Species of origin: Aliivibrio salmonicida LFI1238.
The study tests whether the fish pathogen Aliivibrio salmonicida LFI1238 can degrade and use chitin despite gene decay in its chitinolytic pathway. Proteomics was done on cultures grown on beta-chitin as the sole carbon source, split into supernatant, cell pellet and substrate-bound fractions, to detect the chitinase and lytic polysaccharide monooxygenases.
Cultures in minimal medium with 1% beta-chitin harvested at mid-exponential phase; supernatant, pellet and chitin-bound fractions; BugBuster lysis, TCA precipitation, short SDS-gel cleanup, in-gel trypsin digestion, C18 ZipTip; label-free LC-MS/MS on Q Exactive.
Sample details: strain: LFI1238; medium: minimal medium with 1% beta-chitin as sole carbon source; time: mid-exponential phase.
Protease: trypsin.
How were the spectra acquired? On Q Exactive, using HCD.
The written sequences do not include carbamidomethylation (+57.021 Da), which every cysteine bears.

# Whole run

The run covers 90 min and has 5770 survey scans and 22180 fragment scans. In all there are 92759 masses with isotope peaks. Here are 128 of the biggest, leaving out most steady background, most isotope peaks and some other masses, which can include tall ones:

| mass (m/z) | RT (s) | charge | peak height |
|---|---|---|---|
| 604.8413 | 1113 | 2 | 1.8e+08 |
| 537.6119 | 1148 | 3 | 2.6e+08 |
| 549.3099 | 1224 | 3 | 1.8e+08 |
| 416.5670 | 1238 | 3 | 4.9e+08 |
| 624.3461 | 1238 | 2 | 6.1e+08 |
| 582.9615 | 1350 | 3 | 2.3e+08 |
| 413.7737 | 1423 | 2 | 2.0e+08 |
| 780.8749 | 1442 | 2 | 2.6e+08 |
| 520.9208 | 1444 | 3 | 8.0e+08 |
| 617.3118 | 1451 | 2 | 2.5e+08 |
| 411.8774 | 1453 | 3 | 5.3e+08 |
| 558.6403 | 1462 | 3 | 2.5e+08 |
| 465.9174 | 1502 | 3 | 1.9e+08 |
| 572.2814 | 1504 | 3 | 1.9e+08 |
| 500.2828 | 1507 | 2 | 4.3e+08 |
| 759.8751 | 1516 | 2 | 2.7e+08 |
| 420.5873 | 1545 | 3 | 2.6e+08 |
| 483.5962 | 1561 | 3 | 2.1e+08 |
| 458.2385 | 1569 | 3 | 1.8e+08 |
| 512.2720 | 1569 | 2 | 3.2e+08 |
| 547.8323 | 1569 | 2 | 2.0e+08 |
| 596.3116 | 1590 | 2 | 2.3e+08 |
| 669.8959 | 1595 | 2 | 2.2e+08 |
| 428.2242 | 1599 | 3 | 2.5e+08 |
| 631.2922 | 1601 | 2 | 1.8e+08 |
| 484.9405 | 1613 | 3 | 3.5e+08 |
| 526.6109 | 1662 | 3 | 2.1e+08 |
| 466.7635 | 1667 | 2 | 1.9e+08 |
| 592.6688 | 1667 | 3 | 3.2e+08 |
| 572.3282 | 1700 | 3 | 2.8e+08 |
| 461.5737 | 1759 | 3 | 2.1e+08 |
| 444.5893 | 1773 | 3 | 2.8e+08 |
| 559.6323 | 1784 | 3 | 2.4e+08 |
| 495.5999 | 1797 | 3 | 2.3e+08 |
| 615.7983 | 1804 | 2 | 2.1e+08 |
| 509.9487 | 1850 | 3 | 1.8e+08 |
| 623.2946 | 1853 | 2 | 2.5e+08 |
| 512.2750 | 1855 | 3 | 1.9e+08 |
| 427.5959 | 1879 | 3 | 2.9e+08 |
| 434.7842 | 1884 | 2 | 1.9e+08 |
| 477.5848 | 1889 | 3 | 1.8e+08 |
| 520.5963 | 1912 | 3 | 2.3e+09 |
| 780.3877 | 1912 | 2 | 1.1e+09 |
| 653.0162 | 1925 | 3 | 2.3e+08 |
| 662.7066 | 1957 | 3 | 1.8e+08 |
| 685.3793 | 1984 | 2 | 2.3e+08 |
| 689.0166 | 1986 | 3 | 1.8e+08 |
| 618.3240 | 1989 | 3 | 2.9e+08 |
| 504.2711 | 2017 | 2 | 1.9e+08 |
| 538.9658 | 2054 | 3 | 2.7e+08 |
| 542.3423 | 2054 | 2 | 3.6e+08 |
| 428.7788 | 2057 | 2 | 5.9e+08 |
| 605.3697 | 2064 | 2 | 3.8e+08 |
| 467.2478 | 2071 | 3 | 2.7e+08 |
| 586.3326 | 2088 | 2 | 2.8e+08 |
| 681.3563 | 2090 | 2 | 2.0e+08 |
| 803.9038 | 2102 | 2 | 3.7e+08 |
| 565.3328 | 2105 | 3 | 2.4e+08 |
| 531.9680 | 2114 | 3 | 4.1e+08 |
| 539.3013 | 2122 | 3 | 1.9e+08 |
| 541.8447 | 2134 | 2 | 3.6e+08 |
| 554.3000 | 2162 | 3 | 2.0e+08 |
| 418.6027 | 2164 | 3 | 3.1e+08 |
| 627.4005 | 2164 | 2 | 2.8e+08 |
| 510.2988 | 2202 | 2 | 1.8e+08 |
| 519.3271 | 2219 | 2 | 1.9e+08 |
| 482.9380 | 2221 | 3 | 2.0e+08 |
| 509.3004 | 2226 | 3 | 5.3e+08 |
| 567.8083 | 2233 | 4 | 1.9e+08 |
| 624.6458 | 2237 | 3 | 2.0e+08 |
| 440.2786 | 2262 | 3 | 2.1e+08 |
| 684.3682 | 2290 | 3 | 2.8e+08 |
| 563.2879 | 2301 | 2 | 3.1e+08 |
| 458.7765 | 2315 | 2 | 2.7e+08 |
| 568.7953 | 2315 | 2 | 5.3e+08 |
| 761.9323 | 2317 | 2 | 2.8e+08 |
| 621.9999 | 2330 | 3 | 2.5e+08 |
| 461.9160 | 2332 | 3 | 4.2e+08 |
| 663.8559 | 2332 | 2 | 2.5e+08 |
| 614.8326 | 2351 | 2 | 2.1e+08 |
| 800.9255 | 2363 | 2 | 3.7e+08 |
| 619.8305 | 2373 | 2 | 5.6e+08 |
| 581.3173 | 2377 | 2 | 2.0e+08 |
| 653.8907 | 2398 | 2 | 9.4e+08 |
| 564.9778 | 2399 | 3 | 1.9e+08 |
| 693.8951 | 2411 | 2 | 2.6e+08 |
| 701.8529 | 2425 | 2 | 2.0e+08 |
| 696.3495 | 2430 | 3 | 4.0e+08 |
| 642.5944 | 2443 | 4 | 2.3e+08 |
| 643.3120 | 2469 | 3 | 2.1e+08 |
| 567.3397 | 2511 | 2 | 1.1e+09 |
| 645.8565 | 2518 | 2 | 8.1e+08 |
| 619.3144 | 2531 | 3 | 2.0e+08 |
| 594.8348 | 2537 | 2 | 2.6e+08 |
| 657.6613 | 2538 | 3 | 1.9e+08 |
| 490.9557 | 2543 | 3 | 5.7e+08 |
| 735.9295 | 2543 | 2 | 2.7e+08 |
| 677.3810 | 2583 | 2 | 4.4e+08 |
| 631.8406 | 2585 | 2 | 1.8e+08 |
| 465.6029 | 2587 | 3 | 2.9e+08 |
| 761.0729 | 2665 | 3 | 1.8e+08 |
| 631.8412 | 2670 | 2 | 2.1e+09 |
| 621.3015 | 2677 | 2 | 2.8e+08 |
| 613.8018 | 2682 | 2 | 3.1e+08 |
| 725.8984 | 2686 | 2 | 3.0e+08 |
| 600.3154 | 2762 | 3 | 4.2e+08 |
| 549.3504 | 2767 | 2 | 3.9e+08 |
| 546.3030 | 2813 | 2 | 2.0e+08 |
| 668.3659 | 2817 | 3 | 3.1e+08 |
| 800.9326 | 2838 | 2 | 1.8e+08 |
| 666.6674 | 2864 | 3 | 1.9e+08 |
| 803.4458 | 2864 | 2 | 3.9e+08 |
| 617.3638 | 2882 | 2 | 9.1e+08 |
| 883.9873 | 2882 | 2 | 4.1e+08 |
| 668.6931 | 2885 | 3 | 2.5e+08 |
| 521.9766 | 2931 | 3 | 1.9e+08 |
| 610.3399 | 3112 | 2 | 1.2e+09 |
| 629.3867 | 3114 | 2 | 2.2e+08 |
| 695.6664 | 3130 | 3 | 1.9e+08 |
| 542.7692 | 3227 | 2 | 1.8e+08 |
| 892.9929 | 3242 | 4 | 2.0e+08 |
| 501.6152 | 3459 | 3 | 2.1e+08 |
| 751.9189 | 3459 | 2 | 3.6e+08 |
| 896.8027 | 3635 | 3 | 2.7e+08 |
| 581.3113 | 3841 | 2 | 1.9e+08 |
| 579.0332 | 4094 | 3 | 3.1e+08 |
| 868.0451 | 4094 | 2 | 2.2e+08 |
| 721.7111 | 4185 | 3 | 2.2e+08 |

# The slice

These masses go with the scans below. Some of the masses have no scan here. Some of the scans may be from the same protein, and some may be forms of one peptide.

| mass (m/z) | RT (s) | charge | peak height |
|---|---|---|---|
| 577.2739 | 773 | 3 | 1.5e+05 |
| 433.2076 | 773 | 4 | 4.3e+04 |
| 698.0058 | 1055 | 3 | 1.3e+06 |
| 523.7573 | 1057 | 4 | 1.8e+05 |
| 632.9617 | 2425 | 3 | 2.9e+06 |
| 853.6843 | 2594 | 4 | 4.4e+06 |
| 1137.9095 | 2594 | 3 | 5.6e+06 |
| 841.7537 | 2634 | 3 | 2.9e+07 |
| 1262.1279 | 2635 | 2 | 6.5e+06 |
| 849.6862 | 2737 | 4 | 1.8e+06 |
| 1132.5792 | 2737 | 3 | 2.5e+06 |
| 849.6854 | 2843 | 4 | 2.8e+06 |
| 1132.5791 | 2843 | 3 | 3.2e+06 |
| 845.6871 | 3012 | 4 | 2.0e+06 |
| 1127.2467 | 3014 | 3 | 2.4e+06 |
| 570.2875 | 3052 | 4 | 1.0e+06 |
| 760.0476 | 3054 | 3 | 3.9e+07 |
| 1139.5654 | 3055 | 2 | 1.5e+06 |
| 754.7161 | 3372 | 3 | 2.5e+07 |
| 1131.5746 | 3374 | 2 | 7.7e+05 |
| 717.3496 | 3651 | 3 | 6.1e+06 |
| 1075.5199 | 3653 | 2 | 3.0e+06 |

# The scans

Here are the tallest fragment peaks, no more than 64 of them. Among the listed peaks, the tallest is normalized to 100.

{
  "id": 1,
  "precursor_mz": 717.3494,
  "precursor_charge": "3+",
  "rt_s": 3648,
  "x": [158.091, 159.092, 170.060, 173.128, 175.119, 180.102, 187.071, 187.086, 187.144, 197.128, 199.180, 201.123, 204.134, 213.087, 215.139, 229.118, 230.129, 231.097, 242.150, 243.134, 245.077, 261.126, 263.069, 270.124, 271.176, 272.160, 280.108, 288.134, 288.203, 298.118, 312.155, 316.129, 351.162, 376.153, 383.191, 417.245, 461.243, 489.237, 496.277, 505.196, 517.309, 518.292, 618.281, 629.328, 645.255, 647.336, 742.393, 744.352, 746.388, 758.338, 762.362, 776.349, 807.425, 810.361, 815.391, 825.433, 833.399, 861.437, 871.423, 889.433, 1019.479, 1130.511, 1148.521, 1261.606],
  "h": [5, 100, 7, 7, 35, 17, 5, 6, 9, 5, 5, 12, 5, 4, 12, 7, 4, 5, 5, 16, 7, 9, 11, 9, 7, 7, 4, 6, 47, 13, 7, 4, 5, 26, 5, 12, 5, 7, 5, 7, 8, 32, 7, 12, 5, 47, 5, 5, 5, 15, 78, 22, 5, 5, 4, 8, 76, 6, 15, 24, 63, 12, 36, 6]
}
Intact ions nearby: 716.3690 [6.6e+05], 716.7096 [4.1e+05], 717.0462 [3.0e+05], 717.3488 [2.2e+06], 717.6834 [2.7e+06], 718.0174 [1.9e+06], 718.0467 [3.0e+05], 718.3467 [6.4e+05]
Peak identities: y_1 175.119, y_2 288.203, y_3 417.245, y_4 518.292, y_5 647.336, y_6 762.362, y_7 833.399, y_8 1019.479, y_9 1148.521, y_10 1261.606, b_2 261.126, b_3 376.153, b_4 489.237, b_5 618.281, b_7 776.349, b_8 889.433, y_1-NH3 158.091, y_2-NH3 271.176, y_5-H2O 629.328, y_6-H2O 744.352, y_7-H2O 815.391, y_9-H2O 1130.511, b_2-CH4SO 197.128, b_3-CH4SO 312.155, b_7-H2O 758.338, b_8-CH4SO 825.433, b_8-H2O 871.423, a_4 461.243, a_8 861.437, int(AD) 187.071, int(DL-CO) 201.123, int(ET-H2O) 213.087, int(LE-CO) 215.139, int(DL) 229.118, int(ET) 231.097, int(LE) 243.134, int(DE) 245.077, int(M[+15.9949]D) 263.069, int(TGL) 272.160, int(EW-CO) 288.134, int(EW-H2O) 298.118, int(EW) 316.129, int(M[+15.9949]DLE) 505.196, imm W 159.092
Best match: LM[+15.9949]DLETGLIEWADETEIR [confident, 99%]
Protein: Penicillin-binding protein activator LpoB (VSAL_I1298, B6EK33)

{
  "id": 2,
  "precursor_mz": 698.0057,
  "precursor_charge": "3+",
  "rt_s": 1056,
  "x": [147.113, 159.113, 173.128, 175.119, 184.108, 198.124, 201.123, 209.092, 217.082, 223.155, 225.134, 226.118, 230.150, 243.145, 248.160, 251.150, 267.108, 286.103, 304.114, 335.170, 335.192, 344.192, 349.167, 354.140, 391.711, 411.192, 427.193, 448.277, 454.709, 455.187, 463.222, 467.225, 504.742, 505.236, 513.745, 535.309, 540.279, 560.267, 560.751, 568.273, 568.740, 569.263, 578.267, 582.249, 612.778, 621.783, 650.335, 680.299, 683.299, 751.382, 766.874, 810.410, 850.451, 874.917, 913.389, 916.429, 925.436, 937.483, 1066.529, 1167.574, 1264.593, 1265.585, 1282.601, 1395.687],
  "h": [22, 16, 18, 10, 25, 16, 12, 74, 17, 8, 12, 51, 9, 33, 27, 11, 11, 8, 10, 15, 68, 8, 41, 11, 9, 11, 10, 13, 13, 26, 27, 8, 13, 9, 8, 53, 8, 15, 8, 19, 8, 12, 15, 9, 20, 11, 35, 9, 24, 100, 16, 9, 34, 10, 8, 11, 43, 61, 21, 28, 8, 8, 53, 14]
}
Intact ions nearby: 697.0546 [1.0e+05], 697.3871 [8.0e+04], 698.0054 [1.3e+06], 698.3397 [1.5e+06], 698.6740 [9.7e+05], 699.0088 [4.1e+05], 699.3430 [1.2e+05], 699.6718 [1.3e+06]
Peak identities: y_1 147.113, y_2 248.160, y_3 335.192, y_4 448.277, y_5 535.309, y_6 650.335, y_7 751.382, y_8 850.451, y_9 937.483, y_10 1066.529, y_11 1167.574, y_12 1282.601, y_13 1395.687, y_14^2 766.874, y_16^2 874.917, b_2 243.145, b_3 344.192, b_5 560.267, b_6^2 349.167, b_7 810.410, b_8 925.436, b_8^2 463.222, b_9^2 513.745, b_10^2 578.267, b_11^2 621.783, y_2-H2O 230.150, y_12-H2O 1264.593, y_12-NH3 1265.585, y_17-H2O^2 916.429, b_2-H2O 225.134, b_2-NH3 226.118, b_6-NH3 680.299, b_8-NH3^2 454.709, b_9-H2O^2 504.742, b_9-NH3^2 505.236, b_10-H2O^2 569.263, b_11-H2O^2 612.778, int(VT-CO) 173.128, int(VT) 201.123, int(SE) 217.082, int(HI-CO) 223.155, int(HI) 251.150, int(EH) 267.108, int(TDS-H2O) 286.103, int(TDS) 304.114, int(SEH) 354.140, int(TSEH) 455.187, int(SEHI) 467.225
Best match: NKTSEHIDTESVTDSISTK [confident, 99%]
Protein: Penicillin-binding protein activator LpoB (VSAL_I1298, B6EK33)

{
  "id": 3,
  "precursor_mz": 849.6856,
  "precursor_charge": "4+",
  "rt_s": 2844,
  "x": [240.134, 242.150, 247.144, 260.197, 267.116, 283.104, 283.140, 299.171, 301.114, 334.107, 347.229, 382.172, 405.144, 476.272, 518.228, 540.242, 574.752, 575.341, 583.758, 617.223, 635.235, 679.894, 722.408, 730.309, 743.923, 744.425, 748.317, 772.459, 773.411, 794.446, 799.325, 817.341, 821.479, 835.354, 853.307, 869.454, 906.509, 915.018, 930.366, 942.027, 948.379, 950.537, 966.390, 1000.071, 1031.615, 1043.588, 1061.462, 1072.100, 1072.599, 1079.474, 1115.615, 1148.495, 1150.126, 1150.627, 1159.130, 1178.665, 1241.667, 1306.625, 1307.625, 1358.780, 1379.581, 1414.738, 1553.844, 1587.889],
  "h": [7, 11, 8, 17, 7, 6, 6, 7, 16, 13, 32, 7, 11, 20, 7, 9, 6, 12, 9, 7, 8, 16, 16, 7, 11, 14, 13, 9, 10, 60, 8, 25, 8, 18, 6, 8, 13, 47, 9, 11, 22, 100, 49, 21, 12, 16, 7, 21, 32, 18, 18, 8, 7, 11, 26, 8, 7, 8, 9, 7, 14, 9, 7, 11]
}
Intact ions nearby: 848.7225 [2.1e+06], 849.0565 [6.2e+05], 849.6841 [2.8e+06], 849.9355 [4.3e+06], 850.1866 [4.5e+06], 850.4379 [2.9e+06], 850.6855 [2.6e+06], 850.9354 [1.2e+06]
Peak identities: y_2 260.197, y_3 347.229, y_4 476.272, y_5 575.341, y_6 722.408, y_7 821.479, y_9 1031.615, y_12 1358.780, y_12^2 679.894, y_13^2 743.923, y_14 1587.889, y_14^2 794.446, y_16^2 915.018, y_17^2 950.537, y_18^2 1000.071, y_19^2 1043.588, y_20^2 1072.100, y_21^2 1115.615, y_22^2 1159.130, b_3 242.150, b_5 518.228, b_7 748.317, b_8 835.354, b_9 966.390, b_10 1079.474, y_16-NH3^2 906.509, y_17-NH3^2 942.027, y_22-H2O^2 1150.126, y_22-NH3^2 1150.627, b_7-H2O 730.309, b_8-H2O 817.341, b_9-H2O 948.379, b_10-H2O 1061.462, b_11-H2O 1148.495, b_14-H2O 1379.581, int(VF) 247.144, int(VAQ) 299.171, int(GEM[+15.9949]) 334.107, int(AGEM[+15.9949]) 405.144, y_13^2 iso1 744.425, y_20^2 iso1 1072.599
Best match: IAGEM[+15.9949]TESMLSSGSVAQITQGNRPIVFVESIK [confident, 99%]
Protein: Penicillin-binding protein activator LpoB (VSAL_I1298, B6EK33)

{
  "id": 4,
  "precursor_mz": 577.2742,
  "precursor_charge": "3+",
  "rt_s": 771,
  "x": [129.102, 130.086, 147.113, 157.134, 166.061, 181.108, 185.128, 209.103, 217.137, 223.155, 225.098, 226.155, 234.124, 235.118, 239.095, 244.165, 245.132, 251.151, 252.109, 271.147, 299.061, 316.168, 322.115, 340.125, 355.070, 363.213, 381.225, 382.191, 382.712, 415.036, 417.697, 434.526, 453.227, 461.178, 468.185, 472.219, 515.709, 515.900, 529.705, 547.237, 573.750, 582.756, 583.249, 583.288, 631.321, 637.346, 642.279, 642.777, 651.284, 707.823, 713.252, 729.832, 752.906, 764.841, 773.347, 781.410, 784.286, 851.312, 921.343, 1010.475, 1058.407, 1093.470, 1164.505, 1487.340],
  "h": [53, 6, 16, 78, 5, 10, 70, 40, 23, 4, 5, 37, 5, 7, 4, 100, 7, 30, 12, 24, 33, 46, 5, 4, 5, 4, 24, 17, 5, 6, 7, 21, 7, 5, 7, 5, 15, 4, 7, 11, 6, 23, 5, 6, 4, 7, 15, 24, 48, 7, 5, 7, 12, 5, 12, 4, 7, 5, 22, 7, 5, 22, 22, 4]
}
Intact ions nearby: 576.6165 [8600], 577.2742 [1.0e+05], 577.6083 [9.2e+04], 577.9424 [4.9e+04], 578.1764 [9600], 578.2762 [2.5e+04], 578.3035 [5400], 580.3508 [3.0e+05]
Peak identities: y_1 147.113, y_2 244.165, y_3 381.225, y_5 583.288, y_7^2 417.697, y_10 1093.470, y_10^2 547.237, y_11 1164.505, y_11^2 582.756, y_12^2 651.284, y_13^2 707.823, y_13^3 472.219, y_14^2 773.347, y_14^3 515.900, b_2 185.128, b_3 316.168, b_6 637.346, b_8 781.410, b_10 1010.475, y_1-H2O 129.102, y_1-NH3 130.086, y_2-H2O 226.155, y_3-H2O 363.213, y_11-H2O^2 573.750, y_12-H2O^2 642.279, y_12-NH3^2 642.777, y_14-NH3^2 764.841, a_2 157.134, int(HA-CO) 181.108, int(HA) 209.103, int(LM-CO) 217.137, int(IH-CO) 223.155, int(HS) 225.098, int(HP) 235.118, int(LM) 245.132, int(IH) 251.151, int(NH) 252.109, int(HSD-H2O) 322.115, int(HSD) 340.125, int(MIH) 382.191, int(MIHA) 453.227
Best match: ALMIHAGSDNHSDHPK [confident, 99%]
Protein: Superoxide dismutase [Cu-Zn] (sodC, B6ERD2)

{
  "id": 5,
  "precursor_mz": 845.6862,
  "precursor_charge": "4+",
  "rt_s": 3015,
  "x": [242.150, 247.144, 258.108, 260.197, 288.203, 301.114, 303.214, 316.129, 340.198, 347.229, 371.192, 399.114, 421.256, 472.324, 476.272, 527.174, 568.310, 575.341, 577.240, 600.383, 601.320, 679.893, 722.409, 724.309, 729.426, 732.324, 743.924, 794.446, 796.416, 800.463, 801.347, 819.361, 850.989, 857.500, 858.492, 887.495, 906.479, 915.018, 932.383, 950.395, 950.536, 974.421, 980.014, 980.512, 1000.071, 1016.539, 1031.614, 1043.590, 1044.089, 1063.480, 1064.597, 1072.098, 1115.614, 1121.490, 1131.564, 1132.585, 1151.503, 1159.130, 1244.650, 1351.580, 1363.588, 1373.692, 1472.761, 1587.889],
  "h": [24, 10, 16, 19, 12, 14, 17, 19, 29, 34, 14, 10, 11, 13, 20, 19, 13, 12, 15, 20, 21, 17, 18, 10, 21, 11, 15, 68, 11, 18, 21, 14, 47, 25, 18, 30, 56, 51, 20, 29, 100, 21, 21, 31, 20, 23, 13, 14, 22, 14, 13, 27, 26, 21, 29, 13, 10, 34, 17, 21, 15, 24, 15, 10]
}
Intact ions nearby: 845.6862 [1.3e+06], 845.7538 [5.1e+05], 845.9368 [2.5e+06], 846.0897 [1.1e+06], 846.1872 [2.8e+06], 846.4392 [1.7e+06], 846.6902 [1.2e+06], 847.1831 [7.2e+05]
Compared with scan 3, the neutral mass is about 16.00 Da lighter. The peaks in common include that scan's y_14^2, y_16^2, y_17^2, y_18^2, y_19^2, y_20^2, y_21^2 and y_22^2. Moved by the same mass: that scan's b_7 to 732.324, b_8 to 819.361, b_9 to 950.395, b_10 to 1063.480.
Peak identities: y_2 260.197, y_3 347.229, y_4 476.272, y_5 575.341, y_6 722.409, y_9 1031.614, y_12^2 679.893, y_13^2 743.924, y_14 1587.889, y_14^2 794.446, y_15^2 850.989, y_16^2 915.018, y_17^2 950.536, y_18^2 1000.071, y_19^2 1043.590, y_20^2 1072.098, y_21^2 1115.614, y_22^2 1159.130, b_3 242.150, b_4 371.192, b_7 732.324, b_8 819.361, b_9 950.395, b_10 1063.480, b_8-H2O 801.347, b_9-H2O 932.383, b_14-H2O 1363.588, int(VF) 247.144, int(AGE) 258.108, y_19^2 iso1 1044.089
Best match: IAGEMTESMLSSGSVAQITQGNRPIVFVESIK [confident, 99%]
Protein: Penicillin-binding protein activator LpoB (VSAL_I1298, B6EK33)

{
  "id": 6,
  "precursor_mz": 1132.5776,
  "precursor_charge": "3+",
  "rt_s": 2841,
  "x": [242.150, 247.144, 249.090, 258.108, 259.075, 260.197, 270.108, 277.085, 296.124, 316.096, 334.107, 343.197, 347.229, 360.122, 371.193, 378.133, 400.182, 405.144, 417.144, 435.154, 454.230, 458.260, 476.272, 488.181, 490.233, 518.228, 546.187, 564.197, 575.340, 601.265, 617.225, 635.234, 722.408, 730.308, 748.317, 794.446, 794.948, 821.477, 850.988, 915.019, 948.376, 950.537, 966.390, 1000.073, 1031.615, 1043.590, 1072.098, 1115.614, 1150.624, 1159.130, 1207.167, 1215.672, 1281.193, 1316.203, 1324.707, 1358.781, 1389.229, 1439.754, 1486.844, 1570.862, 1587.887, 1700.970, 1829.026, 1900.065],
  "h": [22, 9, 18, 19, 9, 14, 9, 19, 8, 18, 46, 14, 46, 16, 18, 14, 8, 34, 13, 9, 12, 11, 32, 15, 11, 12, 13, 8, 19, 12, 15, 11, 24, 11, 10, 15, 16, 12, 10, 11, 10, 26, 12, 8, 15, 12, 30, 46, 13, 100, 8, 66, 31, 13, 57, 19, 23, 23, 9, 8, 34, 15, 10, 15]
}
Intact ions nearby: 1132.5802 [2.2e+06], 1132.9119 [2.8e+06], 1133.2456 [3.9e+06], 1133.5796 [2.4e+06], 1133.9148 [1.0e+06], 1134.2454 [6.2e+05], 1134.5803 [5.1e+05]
The same neutral mass as scan 3, in a different charge state and at about the same time. The peaks in common include that scan's y_14^2, y_16^2, y_17^2, y_18^2, y_19^2, y_20^2, y_21^2 and y_22^2.
Peak identities: y_2 260.197, y_3 347.229, y_4 476.272, y_5 575.340, y_6 722.408, y_7 821.477, y_9 1031.615, y_12 1358.781, y_13 1486.844, y_14 1587.887, y_14^2 794.446, y_15 1700.970, y_15^2 850.988, y_16 1829.026, y_16^2 915.019, y_17 1900.065, y_17^2 950.537, y_18^2 1000.073, y_19^2 1043.590, y_20^2 1072.098, y_21^2 1115.614, y_22^2 1159.130, y_23^2 1215.672, y_24^2 1281.193, y_25^2 1324.707, y_26^2 1389.229, y_27^2 1439.754, b_3 242.150, b_4 371.193, b_5 518.228, b_7 748.317, b_9 966.390, y_4-H2O 458.260, y_14-NH3 1570.862, y_22-NH3^2 1150.624, y_23-NH3^2 1207.167, y_25-NH3^2 1316.203, b_5-CH4SO 454.230, b_6-H2O 601.265, b_7-H2O 730.308, b_9-H2O 948.376, a_4 343.197, a_5 490.233, int(VF) 247.144, int(M[+15.9949]T) 249.090, int(AGE) 258.108, int(EM[+15.9949]-H2O) 259.075, int(EM[+15.9949]) 277.085, int(GEM[+15.9949]-H2O) 316.096, int(GEM[+15.9949]) 334.107, int(EM[+15.9949]T-H2O) 360.122, int(EM[+15.9949]T) 378.133, int(AGEM[+15.9949]) 405.144, int(GEM[+15.9949]T) 435.154, y_14^2 iso1 794.948
Best match: IAGEM[+15.9949]TESMLSSGSVAQITQGNRPIVFVESIK [confident, 99%]
Protein: Penicillin-binding protein activator LpoB (VSAL_I1298, B6EK33)

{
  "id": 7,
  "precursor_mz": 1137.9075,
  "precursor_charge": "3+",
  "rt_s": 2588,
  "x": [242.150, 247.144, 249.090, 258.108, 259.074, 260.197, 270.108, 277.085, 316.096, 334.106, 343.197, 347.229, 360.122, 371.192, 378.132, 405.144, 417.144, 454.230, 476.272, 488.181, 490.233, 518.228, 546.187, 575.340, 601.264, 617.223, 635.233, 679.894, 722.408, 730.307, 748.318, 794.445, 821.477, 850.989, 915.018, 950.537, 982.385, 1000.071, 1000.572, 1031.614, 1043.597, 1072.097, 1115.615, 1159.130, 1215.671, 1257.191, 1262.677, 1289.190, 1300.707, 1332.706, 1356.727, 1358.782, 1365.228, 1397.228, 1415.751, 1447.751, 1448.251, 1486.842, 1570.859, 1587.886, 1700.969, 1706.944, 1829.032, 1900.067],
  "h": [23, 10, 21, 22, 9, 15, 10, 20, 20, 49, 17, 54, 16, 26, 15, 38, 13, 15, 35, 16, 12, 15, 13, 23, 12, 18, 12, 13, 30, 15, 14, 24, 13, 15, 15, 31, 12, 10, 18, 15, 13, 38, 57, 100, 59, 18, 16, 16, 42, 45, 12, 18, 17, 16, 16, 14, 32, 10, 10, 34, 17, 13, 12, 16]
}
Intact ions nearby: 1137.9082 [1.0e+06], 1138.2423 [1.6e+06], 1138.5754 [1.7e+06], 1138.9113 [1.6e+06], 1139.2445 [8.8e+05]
Relative to scan 3, this peptide measures about 15.99 Da heavier. Recurring here: scan 3's y_14^2, y_16^2, y_17^2, y_18^2, y_19^2, y_20^2, y_21^2 and y_22^2. Moved by the same mass: that scan's b_9 to 982.385.
Peak identities: y_2 260.197, y_3 347.229, y_4 476.272, y_5 575.340, y_6 722.408, y_7 821.477, y_9 1031.614, y_12 1358.782, y_12^2 679.894, y_13 1486.842, y_14 1587.886, y_14^2 794.445, y_15 1700.969, y_15^2 850.989, y_16 1829.032, y_16^2 915.018, y_17 1900.067, y_17^2 950.537, y_18^2 1000.071, y_19^2 1043.597, y_20^2 1072.097, y_21^2 1115.615, y_22^2 1159.130, y_23^2 1215.671, y_24^2 1289.190, y_25^2 1332.706, y_26^2 1397.228, y_27^2 1447.751, b_3 242.150, b_4 371.192, b_5 518.228, b_7 748.318, b_9 982.385, y_14-NH3 1570.859, y_24-CH4SO^2 1257.191, y_25-CH4SO^2 1300.707, y_26-CH4SO^2 1365.228, y_27-CH4SO^2 1415.751, b_5-CH4SO 454.230, b_6-H2O 601.264, b_7-H2O 730.307, a_4 343.197, a_5 490.233, int(VF) 247.144, int(M[+15.9949]T) 249.090, int(AGE) 258.108, int(EM[+15.9949]-H2O) 259.074, int(EM[+15.9949]) 277.085, int(GEM[+15.9949]-H2O) 316.096, int(GEM[+15.9949]) 334.106, int(EM[+15.9949]T-H2O) 360.122, int(EM[+15.9949]T) 378.132, int(AGEM[+15.9949]) 405.144, y_18^2 iso1 1000.572, y_27^2 iso1 1448.251
Best match: IAGEM[+15.9949]TESM[+15.9949]LSSGSVAQITQGNRPIVFVESIK [confident, 99%]
Protein: Penicillin-binding protein activator LpoB (VSAL_I1298, B6EK33)

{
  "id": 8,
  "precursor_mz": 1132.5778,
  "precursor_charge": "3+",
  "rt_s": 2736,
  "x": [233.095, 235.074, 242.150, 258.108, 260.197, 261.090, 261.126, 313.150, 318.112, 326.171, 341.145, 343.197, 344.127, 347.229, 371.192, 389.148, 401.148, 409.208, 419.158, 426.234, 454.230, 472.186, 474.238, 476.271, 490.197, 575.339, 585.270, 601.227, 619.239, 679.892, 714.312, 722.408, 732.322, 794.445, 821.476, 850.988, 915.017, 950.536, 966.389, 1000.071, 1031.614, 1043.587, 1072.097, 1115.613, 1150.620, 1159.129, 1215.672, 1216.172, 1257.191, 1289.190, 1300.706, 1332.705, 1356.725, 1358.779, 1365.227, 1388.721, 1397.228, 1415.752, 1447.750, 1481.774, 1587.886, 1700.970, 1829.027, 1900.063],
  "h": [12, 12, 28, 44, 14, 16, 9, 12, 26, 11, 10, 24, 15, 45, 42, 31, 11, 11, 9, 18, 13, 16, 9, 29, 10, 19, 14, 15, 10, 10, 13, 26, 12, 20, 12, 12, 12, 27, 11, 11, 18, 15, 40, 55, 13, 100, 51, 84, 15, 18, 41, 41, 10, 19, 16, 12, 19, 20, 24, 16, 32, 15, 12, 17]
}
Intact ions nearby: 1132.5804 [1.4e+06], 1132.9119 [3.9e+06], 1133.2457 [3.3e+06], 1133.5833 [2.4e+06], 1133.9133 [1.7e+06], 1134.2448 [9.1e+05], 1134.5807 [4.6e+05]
Same precursor as scan 6, but 2 min earlier. A modification may sit on another residue here, which would move the fragments between the two sites. The peaks in common include that scan's y_17, y_17^2, y_18^2, y_19^2, y_20^2, y_21^2, y_22^2 and y_23^2.
Peak identities: y_2 260.197, y_3 347.229, y_4 476.271, y_5 575.339, y_6 722.408, y_7 821.476, y_9 1031.614, y_12 1358.779, y_12^2 679.892, y_14 1587.886, y_14^2 794.445, y_15 1700.970, y_15^2 850.988, y_16 1829.027, y_16^2 915.017, y_17 1900.063, y_17^2 950.536, y_18^2 1000.071, y_19^2 1043.587, y_20^2 1072.097, y_21^2 1115.613, y_22^2 1159.129, y_23^2 1215.672, y_24^2 1289.190, y_25^2 1332.705, y_26^2 1397.228, y_27^2 1447.750, b_3 242.150, b_4 371.192, b_7 732.322, b_9 966.389, y_22-NH3^2 1150.620, y_24-CH4SO^2 1257.191, y_25-CH4SO^2 1300.706, y_26-CH4SO^2 1365.227, y_26-NH3^2 1388.721, y_27-CH4SO^2 1415.752, b_6-H2O 585.270, b_7-H2O 714.312, a_4 343.197, int(MT) 233.095, int(SM[+15.9949]) 235.074, int(AGE) 258.108, int(EM) 261.090, int(M[+15.9949]L) 261.126, int(GEM) 318.112, int(AGEM) 389.148, int(GEMT) 419.158, y_23^2 iso1 1216.172
Best match: IAGEMTESM[+15.9949]LSSGSVAQITQGNRPIVFVESIK [confident, 99%]
Protein: Penicillin-binding protein activator LpoB (VSAL_I1298, B6EK33)

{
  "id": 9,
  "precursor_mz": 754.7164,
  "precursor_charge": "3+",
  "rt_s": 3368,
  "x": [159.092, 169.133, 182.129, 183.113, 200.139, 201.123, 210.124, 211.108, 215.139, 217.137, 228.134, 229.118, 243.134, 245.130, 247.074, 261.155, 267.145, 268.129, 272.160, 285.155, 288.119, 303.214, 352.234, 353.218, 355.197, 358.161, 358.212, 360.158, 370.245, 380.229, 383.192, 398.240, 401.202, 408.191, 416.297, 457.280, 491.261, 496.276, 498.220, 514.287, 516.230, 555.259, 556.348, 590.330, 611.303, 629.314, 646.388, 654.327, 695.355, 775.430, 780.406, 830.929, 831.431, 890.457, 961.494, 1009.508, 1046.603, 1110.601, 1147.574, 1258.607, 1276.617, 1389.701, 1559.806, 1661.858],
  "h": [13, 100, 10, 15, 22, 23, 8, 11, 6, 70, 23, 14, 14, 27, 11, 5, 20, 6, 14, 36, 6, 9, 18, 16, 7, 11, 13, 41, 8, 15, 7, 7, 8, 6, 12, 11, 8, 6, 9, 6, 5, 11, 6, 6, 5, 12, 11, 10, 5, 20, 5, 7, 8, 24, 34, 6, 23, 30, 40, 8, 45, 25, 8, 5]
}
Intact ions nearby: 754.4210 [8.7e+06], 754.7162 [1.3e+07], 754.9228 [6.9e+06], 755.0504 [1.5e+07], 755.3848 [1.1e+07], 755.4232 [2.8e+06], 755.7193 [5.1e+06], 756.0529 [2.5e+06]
Peak identities: y_2 303.214, y_3 416.297, y_5 646.388, y_6 775.430, y_7 890.457, y_8 961.494, y_9 1147.574, y_10 1276.617, y_11 1389.701, y_11^2 695.355, y_13 1559.806, y_13^2 780.406, y_14^2 830.929, y_17^2 1009.508, b_2 245.130, b_3 360.158, y_3-NH3^2 200.139, y_10-H2O 1258.607, a_2 217.137, int(DL-CO) 201.123, int(LE-CO) 215.139, int(DL) 229.118, int(LE) 243.134, int(MD) 247.074, int(TGL) 272.160, int(ETG) 288.119, int(DLE) 358.161, int(LETG) 401.202, imm W 159.092, y_14^2 iso1 831.431
Best match: LMDLETGLIEWADETEIRK [confident, 99%]
Protein: Penicillin-binding protein activator LpoB (VSAL_I1298, B6EK33)
Probable co-eluting peptide: QVGIPFIVVFM[+15.9949]NK (2+), giving b_2 228.134, y_2 261.155, b_3 285.155, b_4 398.240, y_3 408.191, y_4 555.259, y_5 654.327, y_9 1110.601

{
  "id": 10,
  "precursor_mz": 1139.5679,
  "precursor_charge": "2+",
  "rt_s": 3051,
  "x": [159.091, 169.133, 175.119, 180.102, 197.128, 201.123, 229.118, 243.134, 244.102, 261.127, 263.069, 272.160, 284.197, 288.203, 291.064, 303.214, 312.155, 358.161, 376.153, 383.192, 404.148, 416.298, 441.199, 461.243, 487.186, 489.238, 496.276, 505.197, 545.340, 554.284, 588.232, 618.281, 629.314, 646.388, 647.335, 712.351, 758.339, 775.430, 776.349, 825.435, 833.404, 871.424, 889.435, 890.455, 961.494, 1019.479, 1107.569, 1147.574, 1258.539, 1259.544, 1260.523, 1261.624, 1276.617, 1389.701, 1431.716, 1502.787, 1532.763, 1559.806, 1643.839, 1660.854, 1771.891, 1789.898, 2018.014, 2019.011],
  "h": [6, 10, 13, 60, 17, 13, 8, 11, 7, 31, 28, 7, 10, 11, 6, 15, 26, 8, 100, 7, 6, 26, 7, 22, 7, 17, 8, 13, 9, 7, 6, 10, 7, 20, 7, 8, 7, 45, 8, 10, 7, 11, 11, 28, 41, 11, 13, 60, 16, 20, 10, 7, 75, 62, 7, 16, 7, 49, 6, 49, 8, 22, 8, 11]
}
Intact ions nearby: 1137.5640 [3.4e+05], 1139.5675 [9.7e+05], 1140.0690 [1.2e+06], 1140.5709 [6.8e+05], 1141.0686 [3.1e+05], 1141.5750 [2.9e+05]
Compared with scan 9, the neutral mass is about 15.99 Da heavier. Shared peaks include that scan's y_5, y_6, y_7, y_8, y_9, y_10, y_11 and y_13. Moved by the same mass: scan 9's b_2 to 261.127, b_3 to 376.153.
Peak identities: y_2 303.214, y_3 416.298, y_4 545.340, y_5 646.388, y_6 775.430, y_7 890.455, y_8 961.494, y_9 1147.574, y_10 1276.617, y_11 1389.701, y_12 1502.787, y_13 1559.806, y_14 1660.854, y_15 1789.898, y_17 2018.014, b_2 261.127, b_3 376.153, b_4 489.238, b_5 618.281, b_7 776.349, b_8 889.435, y_14-NH3 1643.839, y_15-H2O 1771.891, b_2-CH4SO 197.128, b_3-CH4SO 312.155, b_5-CH4SO 554.284, b_7-CH4SO 712.351, b_7-H2O 758.339, b_8-CH4SO 825.435, b_8-H2O 871.424, a_4 461.243, parent-CH4SO^2 1107.569, int(DL-CO) 201.123, int(DL) 229.118, int(LE) 243.134, int(M[+15.9949]D) 263.069, int(TGL) 272.160, int(GLI) 284.197, int(DLE) 358.161, int(M[+15.9949]DLE) 505.197, imm W 159.091, y_17 iso1 2019.011
Best match: LM[+15.9949]DLETGLIEWADETEIRK [confident, 99%]
Protein: Penicillin-binding protein activator LpoB (VSAL_I1298, B6EK33)

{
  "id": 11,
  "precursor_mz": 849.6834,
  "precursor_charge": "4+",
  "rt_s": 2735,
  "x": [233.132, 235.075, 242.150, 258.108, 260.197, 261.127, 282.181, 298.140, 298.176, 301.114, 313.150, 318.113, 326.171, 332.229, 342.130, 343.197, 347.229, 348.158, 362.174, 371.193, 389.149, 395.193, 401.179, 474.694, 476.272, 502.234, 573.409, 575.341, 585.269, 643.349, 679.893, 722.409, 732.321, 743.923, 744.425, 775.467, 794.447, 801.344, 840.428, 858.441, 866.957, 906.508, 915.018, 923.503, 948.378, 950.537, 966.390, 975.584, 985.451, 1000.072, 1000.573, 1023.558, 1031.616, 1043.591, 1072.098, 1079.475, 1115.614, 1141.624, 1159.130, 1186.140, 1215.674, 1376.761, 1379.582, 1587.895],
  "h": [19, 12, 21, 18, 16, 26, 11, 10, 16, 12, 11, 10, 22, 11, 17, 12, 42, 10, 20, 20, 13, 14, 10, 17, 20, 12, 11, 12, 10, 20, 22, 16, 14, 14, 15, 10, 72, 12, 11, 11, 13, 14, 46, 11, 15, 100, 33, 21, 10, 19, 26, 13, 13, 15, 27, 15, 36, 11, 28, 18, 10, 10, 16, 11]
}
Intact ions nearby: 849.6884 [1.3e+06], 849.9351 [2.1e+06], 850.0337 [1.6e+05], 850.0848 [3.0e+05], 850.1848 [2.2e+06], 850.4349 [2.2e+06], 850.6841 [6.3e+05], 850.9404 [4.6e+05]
The same neutral mass as scan 6, in a different charge state, but 2 min earlier. A modification may sit on another residue here, which would move the fragments between the two sites. The peaks in common include that scan's y_16^2, y_17^2, y_18^2, y_19^2, y_20^2, y_21^2, y_22^2 and y_23^2.
Peak identities: y_2 260.197, y_3 347.229, y_4 476.272, y_5 575.341, y_6 722.409, y_9 1031.616, y_12^2 679.893, y_13^2 743.923, y_14 1587.895, y_14^2 794.447, y_16^2 915.018, y_17^2 950.537, y_18^2 1000.072, y_19^2 1043.591, y_20^2 1072.098, y_21^2 1115.614, y_22^2 1159.130, y_23^2 1215.674, b_3 242.150, b_4 371.193, b_5 502.234, b_7 732.321, b_9 966.390, b_10 1079.475, y_16-NH3^2 906.508, b_6-H2O 585.269, b_8-H2O 801.344, b_9-H2O 948.378, b_14-H2O 1379.582, a_4 343.197, int(M[+15.9949]L-CO) 233.132, int(SM[+15.9949]) 235.075, int(AGE) 258.108, int(M[+15.9949]L) 261.127, int(GEM) 318.113, int(SM[+15.9949]L) 348.158, int(AGEM) 389.149, int(TQGN) 401.179, y_13^2 iso1 744.425, y_18^2 iso1 1000.573
Best match: IAGEMTESM[+15.9949]LSSGSVAQITQGNRPIVFVESIK [confident, 99%]
Protein: Penicillin-binding protein activator LpoB (VSAL_I1298, B6EK33)

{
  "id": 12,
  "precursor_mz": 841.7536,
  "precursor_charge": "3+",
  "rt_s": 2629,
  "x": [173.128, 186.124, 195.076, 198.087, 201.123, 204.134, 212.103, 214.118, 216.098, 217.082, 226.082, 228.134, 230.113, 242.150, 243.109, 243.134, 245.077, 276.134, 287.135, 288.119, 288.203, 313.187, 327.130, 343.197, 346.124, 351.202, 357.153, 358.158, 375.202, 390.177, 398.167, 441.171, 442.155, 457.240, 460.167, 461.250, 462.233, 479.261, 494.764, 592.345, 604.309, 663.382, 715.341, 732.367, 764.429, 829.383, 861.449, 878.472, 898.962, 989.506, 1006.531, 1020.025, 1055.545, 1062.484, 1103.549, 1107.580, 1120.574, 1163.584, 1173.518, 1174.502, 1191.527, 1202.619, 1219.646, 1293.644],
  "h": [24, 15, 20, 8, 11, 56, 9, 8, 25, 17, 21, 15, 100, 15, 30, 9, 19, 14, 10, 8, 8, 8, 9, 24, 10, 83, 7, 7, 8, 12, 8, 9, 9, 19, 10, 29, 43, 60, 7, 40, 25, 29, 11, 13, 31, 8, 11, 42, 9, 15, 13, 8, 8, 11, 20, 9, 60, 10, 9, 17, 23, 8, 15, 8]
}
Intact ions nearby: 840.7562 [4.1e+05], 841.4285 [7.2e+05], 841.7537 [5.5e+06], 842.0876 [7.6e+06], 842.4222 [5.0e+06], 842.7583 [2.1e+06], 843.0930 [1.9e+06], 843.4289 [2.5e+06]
Peak identities: y_2 204.134, y_3 351.202, y_4 479.261, y_5 592.345, y_6 663.382, y_7 764.429, y_8 878.472, y_9 1006.531, y_10 1120.574, y_11 1219.646, b_2 230.113, b_3 343.197, b_4 457.240, b_5 604.309, b_6 732.367, b_9 1062.484, b_10 1191.527, y_2-H2O 186.124, y_4-H2O 461.250, y_4-NH3 462.233, y_8-NH3 861.449, y_9-NH3 989.506, y_9-H2O^2 494.764, y_10-NH3 1103.549, y_11-NH3 1202.619, b_2-H2O 212.103, b_6-NH3 715.341, b_7-NH3 829.383, b_10-H2O 1173.518, b_10-NH3 1174.502, int(NT-H2O) 198.087, int(VN) 214.118, int(NT) 216.098, int(TD) 217.082, int(LN) 228.134, int(QL) 242.150, int(QN) 243.109, int(EL) 243.134, int(DE) 245.077, int(FQ) 276.134, int(NTA) 287.135, int(AIQ) 313.187, int(TDE) 346.124, int(NQN) 357.153, int(DEL) 358.158, int(LNF) 375.202, int(NFQ) 390.177, int(NTDE) 460.167
Best match: TQLNFQNTDELVNQNTAIQFGK [confident, 99%]
Protein: Penicillin-binding protein activator LpoB (VSAL_I1298, B6EK33)

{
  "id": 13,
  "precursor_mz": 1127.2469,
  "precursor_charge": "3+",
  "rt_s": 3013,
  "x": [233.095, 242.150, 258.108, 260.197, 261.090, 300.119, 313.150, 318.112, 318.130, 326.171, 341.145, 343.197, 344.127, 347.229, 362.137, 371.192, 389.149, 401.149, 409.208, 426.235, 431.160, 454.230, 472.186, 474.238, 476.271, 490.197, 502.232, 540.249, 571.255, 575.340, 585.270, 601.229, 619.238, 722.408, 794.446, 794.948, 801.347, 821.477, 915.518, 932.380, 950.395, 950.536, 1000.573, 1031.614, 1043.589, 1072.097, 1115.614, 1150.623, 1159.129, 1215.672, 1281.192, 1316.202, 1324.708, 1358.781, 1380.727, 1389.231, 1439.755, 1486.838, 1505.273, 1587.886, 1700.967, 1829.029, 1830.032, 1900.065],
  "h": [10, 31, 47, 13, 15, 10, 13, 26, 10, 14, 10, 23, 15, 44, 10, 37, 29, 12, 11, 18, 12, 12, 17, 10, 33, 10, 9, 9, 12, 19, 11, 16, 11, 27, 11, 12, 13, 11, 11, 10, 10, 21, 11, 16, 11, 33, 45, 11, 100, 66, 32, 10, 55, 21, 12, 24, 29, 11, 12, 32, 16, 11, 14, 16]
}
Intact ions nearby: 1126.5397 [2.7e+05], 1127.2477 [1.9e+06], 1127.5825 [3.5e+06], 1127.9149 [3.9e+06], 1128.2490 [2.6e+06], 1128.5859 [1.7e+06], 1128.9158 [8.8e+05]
Same neutral mass as scan 5, in a different charge state and at about the same time. Recurring here: that scan's y_9, y_14, y_14^2, y_17^2, y_19^2, y_20^2, y_21^2 and y_22^2.
Peak identities: y_2 260.197, y_3 347.229, y_4 476.271, y_5 575.340, y_6 722.408, y_7 821.477, y_9 1031.614, y_12 1358.781, y_13 1486.838, y_14 1587.886, y_14^2 794.446, y_15 1700.967, y_16 1829.029, y_17 1900.065, y_17^2 950.536, y_19^2 1043.589, y_20^2 1072.097, y_21^2 1115.614, y_22^2 1159.129, y_23^2 1215.672, y_24^2 1281.192, y_25^2 1324.708, y_26^2 1389.231, y_27^2 1439.755, y_28^2 1505.273, b_3 242.150, b_4 371.192, b_5 502.232, b_9 950.395, y_22-NH3^2 1150.623, y_25-NH3^2 1316.202, y_26-NH3^2 1380.727, b_6-H2O 585.270, b_8-H2O 801.347, b_9-H2O 932.380, a_4 343.197, a_5 474.238, int(MT) 233.095, int(AGE) 258.108, int(EM) 261.090, int(TES-H2O) 300.119, int(GEM) 318.112, int(TES) 318.130, int(EMT-H2O) 344.127, int(EMT) 362.137, int(AGEM) 389.149, y_14^2 iso1 794.948, y_16 iso1 1830.032
Best match: IAGEMTESMLSSGSVAQITQGNRPIVFVESIK [confident, 99%]
Protein: Penicillin-binding protein activator LpoB (VSAL_I1298, B6EK33)

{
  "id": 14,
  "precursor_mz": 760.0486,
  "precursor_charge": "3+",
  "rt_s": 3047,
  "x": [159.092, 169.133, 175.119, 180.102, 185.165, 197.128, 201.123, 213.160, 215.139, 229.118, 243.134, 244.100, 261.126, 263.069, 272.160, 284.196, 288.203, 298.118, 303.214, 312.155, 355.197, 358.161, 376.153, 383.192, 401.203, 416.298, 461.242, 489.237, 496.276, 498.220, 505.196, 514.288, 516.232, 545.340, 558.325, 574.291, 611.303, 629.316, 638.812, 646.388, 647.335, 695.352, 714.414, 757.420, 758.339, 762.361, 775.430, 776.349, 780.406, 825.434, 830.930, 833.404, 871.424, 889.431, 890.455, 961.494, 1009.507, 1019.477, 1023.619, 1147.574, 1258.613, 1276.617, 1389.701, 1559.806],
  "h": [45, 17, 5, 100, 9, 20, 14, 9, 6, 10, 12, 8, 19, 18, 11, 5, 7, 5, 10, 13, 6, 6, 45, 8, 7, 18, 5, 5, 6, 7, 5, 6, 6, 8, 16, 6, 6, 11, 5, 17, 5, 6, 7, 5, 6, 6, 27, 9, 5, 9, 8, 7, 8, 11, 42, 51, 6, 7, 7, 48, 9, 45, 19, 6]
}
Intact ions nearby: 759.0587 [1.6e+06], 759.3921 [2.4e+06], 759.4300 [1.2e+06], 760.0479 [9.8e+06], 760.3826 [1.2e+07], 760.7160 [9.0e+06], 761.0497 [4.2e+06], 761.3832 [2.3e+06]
Same neutral mass as scan 10, in a different charge state and at about the same time. The peaks in common include scan 10's y_5, y_6, y_7, y_8, y_9, y_10, y_11 and y_13.
Peak identities: y_2 303.214, y_3 416.298, y_4 545.340, y_5 646.388, y_6 775.430, y_7 890.455, y_8 961.494, y_9 1147.574, y_9^2 574.291, y_10 1276.617, y_10^2 638.812, y_11 1389.701, y_11^2 695.352, y_13 1559.806, y_13^2 780.406, y_14^2 830.930, y_17^2 1009.507, b_2 261.126, b_3 376.153, b_4 489.237, b_7 776.349, b_8 889.431, y_6-H2O 757.420, y_10-H2O 1258.613, b_2-CH4SO 197.128, b_3-CH4SO 312.155, b_7-H2O 758.339, b_8-CH4SO 825.434, b_8-H2O 871.424, a_4 461.242, int(DL-CO) 201.123, int(LE-CO) 215.139, int(DL) 229.118, int(LE) 243.134, int(M[+15.9949]D) 263.069, int(TGL) 272.160, int(GLI) 284.196, int(DLE) 358.161, int(LETG) 401.203, int(M[+15.9949]DLE) 505.196, imm W 159.092
Best match: LM[+15.9949]DLETGLIEWADETEIRK [confident, 99%]
Protein: Penicillin-binding protein activator LpoB (VSAL_I1298, B6EK33)

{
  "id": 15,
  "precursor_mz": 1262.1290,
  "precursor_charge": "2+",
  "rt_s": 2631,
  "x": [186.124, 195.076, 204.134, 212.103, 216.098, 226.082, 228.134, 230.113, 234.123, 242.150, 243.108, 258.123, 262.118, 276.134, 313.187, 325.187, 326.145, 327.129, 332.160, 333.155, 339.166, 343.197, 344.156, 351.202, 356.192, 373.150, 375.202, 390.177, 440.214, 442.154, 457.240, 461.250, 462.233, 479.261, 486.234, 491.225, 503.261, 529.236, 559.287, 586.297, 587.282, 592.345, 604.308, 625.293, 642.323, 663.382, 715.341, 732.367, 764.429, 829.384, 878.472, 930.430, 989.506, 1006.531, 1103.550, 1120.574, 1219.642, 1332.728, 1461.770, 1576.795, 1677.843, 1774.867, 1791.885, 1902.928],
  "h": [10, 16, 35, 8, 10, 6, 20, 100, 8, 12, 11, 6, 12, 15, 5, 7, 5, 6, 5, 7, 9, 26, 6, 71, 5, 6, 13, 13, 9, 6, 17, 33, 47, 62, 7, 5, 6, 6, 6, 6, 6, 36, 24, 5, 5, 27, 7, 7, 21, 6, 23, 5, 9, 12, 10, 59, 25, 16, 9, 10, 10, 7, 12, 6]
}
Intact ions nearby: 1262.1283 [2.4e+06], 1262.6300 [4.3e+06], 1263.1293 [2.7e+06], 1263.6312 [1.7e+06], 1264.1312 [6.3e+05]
Same neutral mass as scan 12, in a different charge state and at about the same time. Recurring here: that scan's y_4, y_5, y_6, y_7, y_8, y_9, y_10 and y_11.
Peak identities: y_2 204.134, y_3 351.202, y_4 479.261, y_5 592.345, y_6 663.382, y_7 764.429, y_8 878.472, y_9 1006.531, y_10 1120.574, y_11 1219.642, y_12 1332.728, y_13 1461.770, y_14 1576.795, y_15 1677.843, y_16 1791.885, b_2 230.113, b_3 343.197, b_4 457.240, b_5 604.308, b_6 732.367, y_2-H2O 186.124, y_4-H2O 461.250, y_4-NH3 462.233, y_9-NH3 989.506, y_10-NH3 1103.550, y_16-NH3 1774.867, y_17-NH3 1902.928, b_2-H2O 212.103, b_3-H2O 325.187, b_4-NH3 440.214, b_5-H2O 586.297, b_5-NH3 587.282, b_6-NH3 715.341, b_7-NH3 829.384, b_8-NH3 930.430, int(NT) 216.098, int(LN) 228.134, int(NF-CO) 234.123, int(QL) 242.150, int(QN) 243.108, int(NF) 262.118, int(FQ) 276.134, int(AIQ) 313.187, int(QNT-H2O) 326.145, int(QFG) 333.155, int(QNT) 344.156, int(QLN) 356.192, int(LNF) 375.202, int(NFQ) 390.177, int(FQNT) 491.225, int(QLNF) 503.261
Best match: TQLNFQNTDELVNQNTAIQFGK [confident, 99%]
Protein: Penicillin-binding protein activator LpoB (VSAL_I1298, B6EK33)

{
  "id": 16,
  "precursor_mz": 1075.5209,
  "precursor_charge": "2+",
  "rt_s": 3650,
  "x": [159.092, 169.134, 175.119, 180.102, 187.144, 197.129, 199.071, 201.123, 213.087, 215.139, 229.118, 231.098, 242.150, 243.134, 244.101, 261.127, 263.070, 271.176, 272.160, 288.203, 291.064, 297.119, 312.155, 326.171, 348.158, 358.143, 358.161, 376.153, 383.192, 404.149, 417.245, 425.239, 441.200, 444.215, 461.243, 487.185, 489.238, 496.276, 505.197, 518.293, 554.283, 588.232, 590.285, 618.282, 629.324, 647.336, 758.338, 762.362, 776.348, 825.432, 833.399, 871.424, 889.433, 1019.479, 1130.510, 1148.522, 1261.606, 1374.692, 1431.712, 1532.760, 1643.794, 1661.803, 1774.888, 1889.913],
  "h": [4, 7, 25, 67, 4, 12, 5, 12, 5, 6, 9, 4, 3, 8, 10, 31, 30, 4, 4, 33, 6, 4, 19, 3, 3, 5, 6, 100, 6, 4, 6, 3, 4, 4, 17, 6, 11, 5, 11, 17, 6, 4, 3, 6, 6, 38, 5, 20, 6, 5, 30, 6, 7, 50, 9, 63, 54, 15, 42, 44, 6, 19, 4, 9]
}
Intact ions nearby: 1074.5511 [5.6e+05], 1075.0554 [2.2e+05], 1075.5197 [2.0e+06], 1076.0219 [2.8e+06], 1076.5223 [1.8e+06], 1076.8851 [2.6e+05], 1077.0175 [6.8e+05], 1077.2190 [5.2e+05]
The same neutral mass as scan 1, in a different charge state and at about the same time. Shared peaks include that scan's y_3, y_4, y_5, y_6, y_7, y_8, y_9 and y_10.
Peak identities: y_1 175.119, y_2 288.203, y_3 417.245, y_4 518.293, y_5 647.336, y_6 762.362, y_7 833.399, y_8 1019.479, y_9 1148.522, y_10 1261.606, y_11 1374.692, y_12 1431.712, y_13 1532.760, y_14 1661.803, y_15 1774.888, y_16 1889.913, b_2 261.127, b_3 376.153, b_4 489.238, b_5 618.282, b_7 776.348, b_8 889.433, y_2-NH3 271.176, y_5-H2O 629.324, y_9-H2O 1130.510, y_14-H2O 1643.794, b_2-CH4SO 197.129, b_3-CH4SO 312.155, b_3-H2O 358.143, b_4-CH4SO 425.239, b_5-CH4SO 554.283, b_7-H2O 758.338, b_8-CH4SO 825.432, b_8-H2O 871.424, a_3 348.158, a_4 461.243, a_5 590.285, int(DL-CO) 201.123, int(ET-H2O) 213.087, int(LE-CO) 215.139, int(DL) 229.118, int(ET) 231.098, int(LE) 243.134, int(M[+15.9949]D) 263.070, int(TGL) 272.160, int(DLE) 358.161, int(M[+15.9949]DLE) 505.197, imm W 159.092
Best match: LM[+15.9949]DLETGLIEWADETEIR [confident, 99%]
Protein: Penicillin-binding protein activator LpoB (VSAL_I1298, B6EK33)

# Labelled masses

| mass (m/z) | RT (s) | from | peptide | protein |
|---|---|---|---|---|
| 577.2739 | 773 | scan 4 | ALMIHAGSDNHSDHPK | sodC |
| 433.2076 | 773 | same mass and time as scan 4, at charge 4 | ALMIHAGSDNHSDHPK | sodC |
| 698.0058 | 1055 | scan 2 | NKTSEHIDTESVTDSISTK | Penicillin-binding protein activator LpoB (B6EK33) |
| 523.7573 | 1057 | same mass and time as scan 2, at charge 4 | NKTSEHIDTESVTDSISTK | Penicillin-binding protein activator LpoB (B6EK33) |
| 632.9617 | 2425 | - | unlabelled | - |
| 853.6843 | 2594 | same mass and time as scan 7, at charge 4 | IAGEM[+15.9949]TESM[+15.9949]LSSGSVAQITQGNRPIVFVESIK | Penicillin-binding protein activator LpoB (B6EK33) |
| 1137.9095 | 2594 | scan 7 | IAGEM[+15.9949]TESM[+15.9949]LSSGSVAQITQGNRPIVFVESIK | Penicillin-binding protein activator LpoB (B6EK33) |
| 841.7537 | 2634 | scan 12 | TQLNFQNTDELVNQNTAIQFGK | Penicillin-binding protein activator LpoB (B6EK33) |
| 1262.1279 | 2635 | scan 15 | TQLNFQNTDELVNQNTAIQFGK | Penicillin-binding protein activator LpoB (B6EK33) |
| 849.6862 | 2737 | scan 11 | IAGEMTESM[+15.9949]LSSGSVAQITQGNRPIVFVESIK | Penicillin-binding protein activator LpoB (B6EK33) |
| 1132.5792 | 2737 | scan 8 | IAGEMTESM[+15.9949]LSSGSVAQITQGNRPIVFVESIK | Penicillin-binding protein activator LpoB (B6EK33) |
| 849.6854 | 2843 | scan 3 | IAGEM[+15.9949]TESMLSSGSVAQITQGNRPIVFVESIK | Penicillin-binding protein activator LpoB (B6EK33) |
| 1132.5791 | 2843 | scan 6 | IAGEM[+15.9949]TESMLSSGSVAQITQGNRPIVFVESIK | Penicillin-binding protein activator LpoB (B6EK33) |
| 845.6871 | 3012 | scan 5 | IAGEMTESMLSSGSVAQITQGNRPIVFVESIK | Penicillin-binding protein activator LpoB (B6EK33) |
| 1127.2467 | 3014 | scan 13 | IAGEMTESMLSSGSVAQITQGNRPIVFVESIK | Penicillin-binding protein activator LpoB (B6EK33) |
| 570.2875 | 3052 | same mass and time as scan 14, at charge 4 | LM[+15.9949]DLETGLIEWADETEIRK | Penicillin-binding protein activator LpoB (B6EK33) |
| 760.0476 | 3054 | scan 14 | LM[+15.9949]DLETGLIEWADETEIRK | Penicillin-binding protein activator LpoB (B6EK33) |
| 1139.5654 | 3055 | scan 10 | LM[+15.9949]DLETGLIEWADETEIRK | Penicillin-binding protein activator LpoB (B6EK33) |
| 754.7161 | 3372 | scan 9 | LMDLETGLIEWADETEIRK | Penicillin-binding protein activator LpoB (B6EK33) |
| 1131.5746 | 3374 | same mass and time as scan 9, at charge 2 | LMDLETGLIEWADETEIRK | Penicillin-binding protein activator LpoB (B6EK33) |
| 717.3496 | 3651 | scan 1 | LM[+15.9949]DLETGLIEWADETEIR | Penicillin-binding protein activator LpoB (B6EK33) |
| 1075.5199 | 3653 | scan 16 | LM[+15.9949]DLETGLIEWADETEIR | Penicillin-binding protein activator LpoB (B6EK33) |

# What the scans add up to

- Scans 1, 2, 3, 5, 6, 7, 8, 9, 10, 11, 12, 13, 14, 15 and 16: 5 peptides of Penicillin-binding protein activator LpoB (VSAL_I1298, B6EK33). These scans cover residues 45-95, 115-136 and 169-187 of its 196 residues.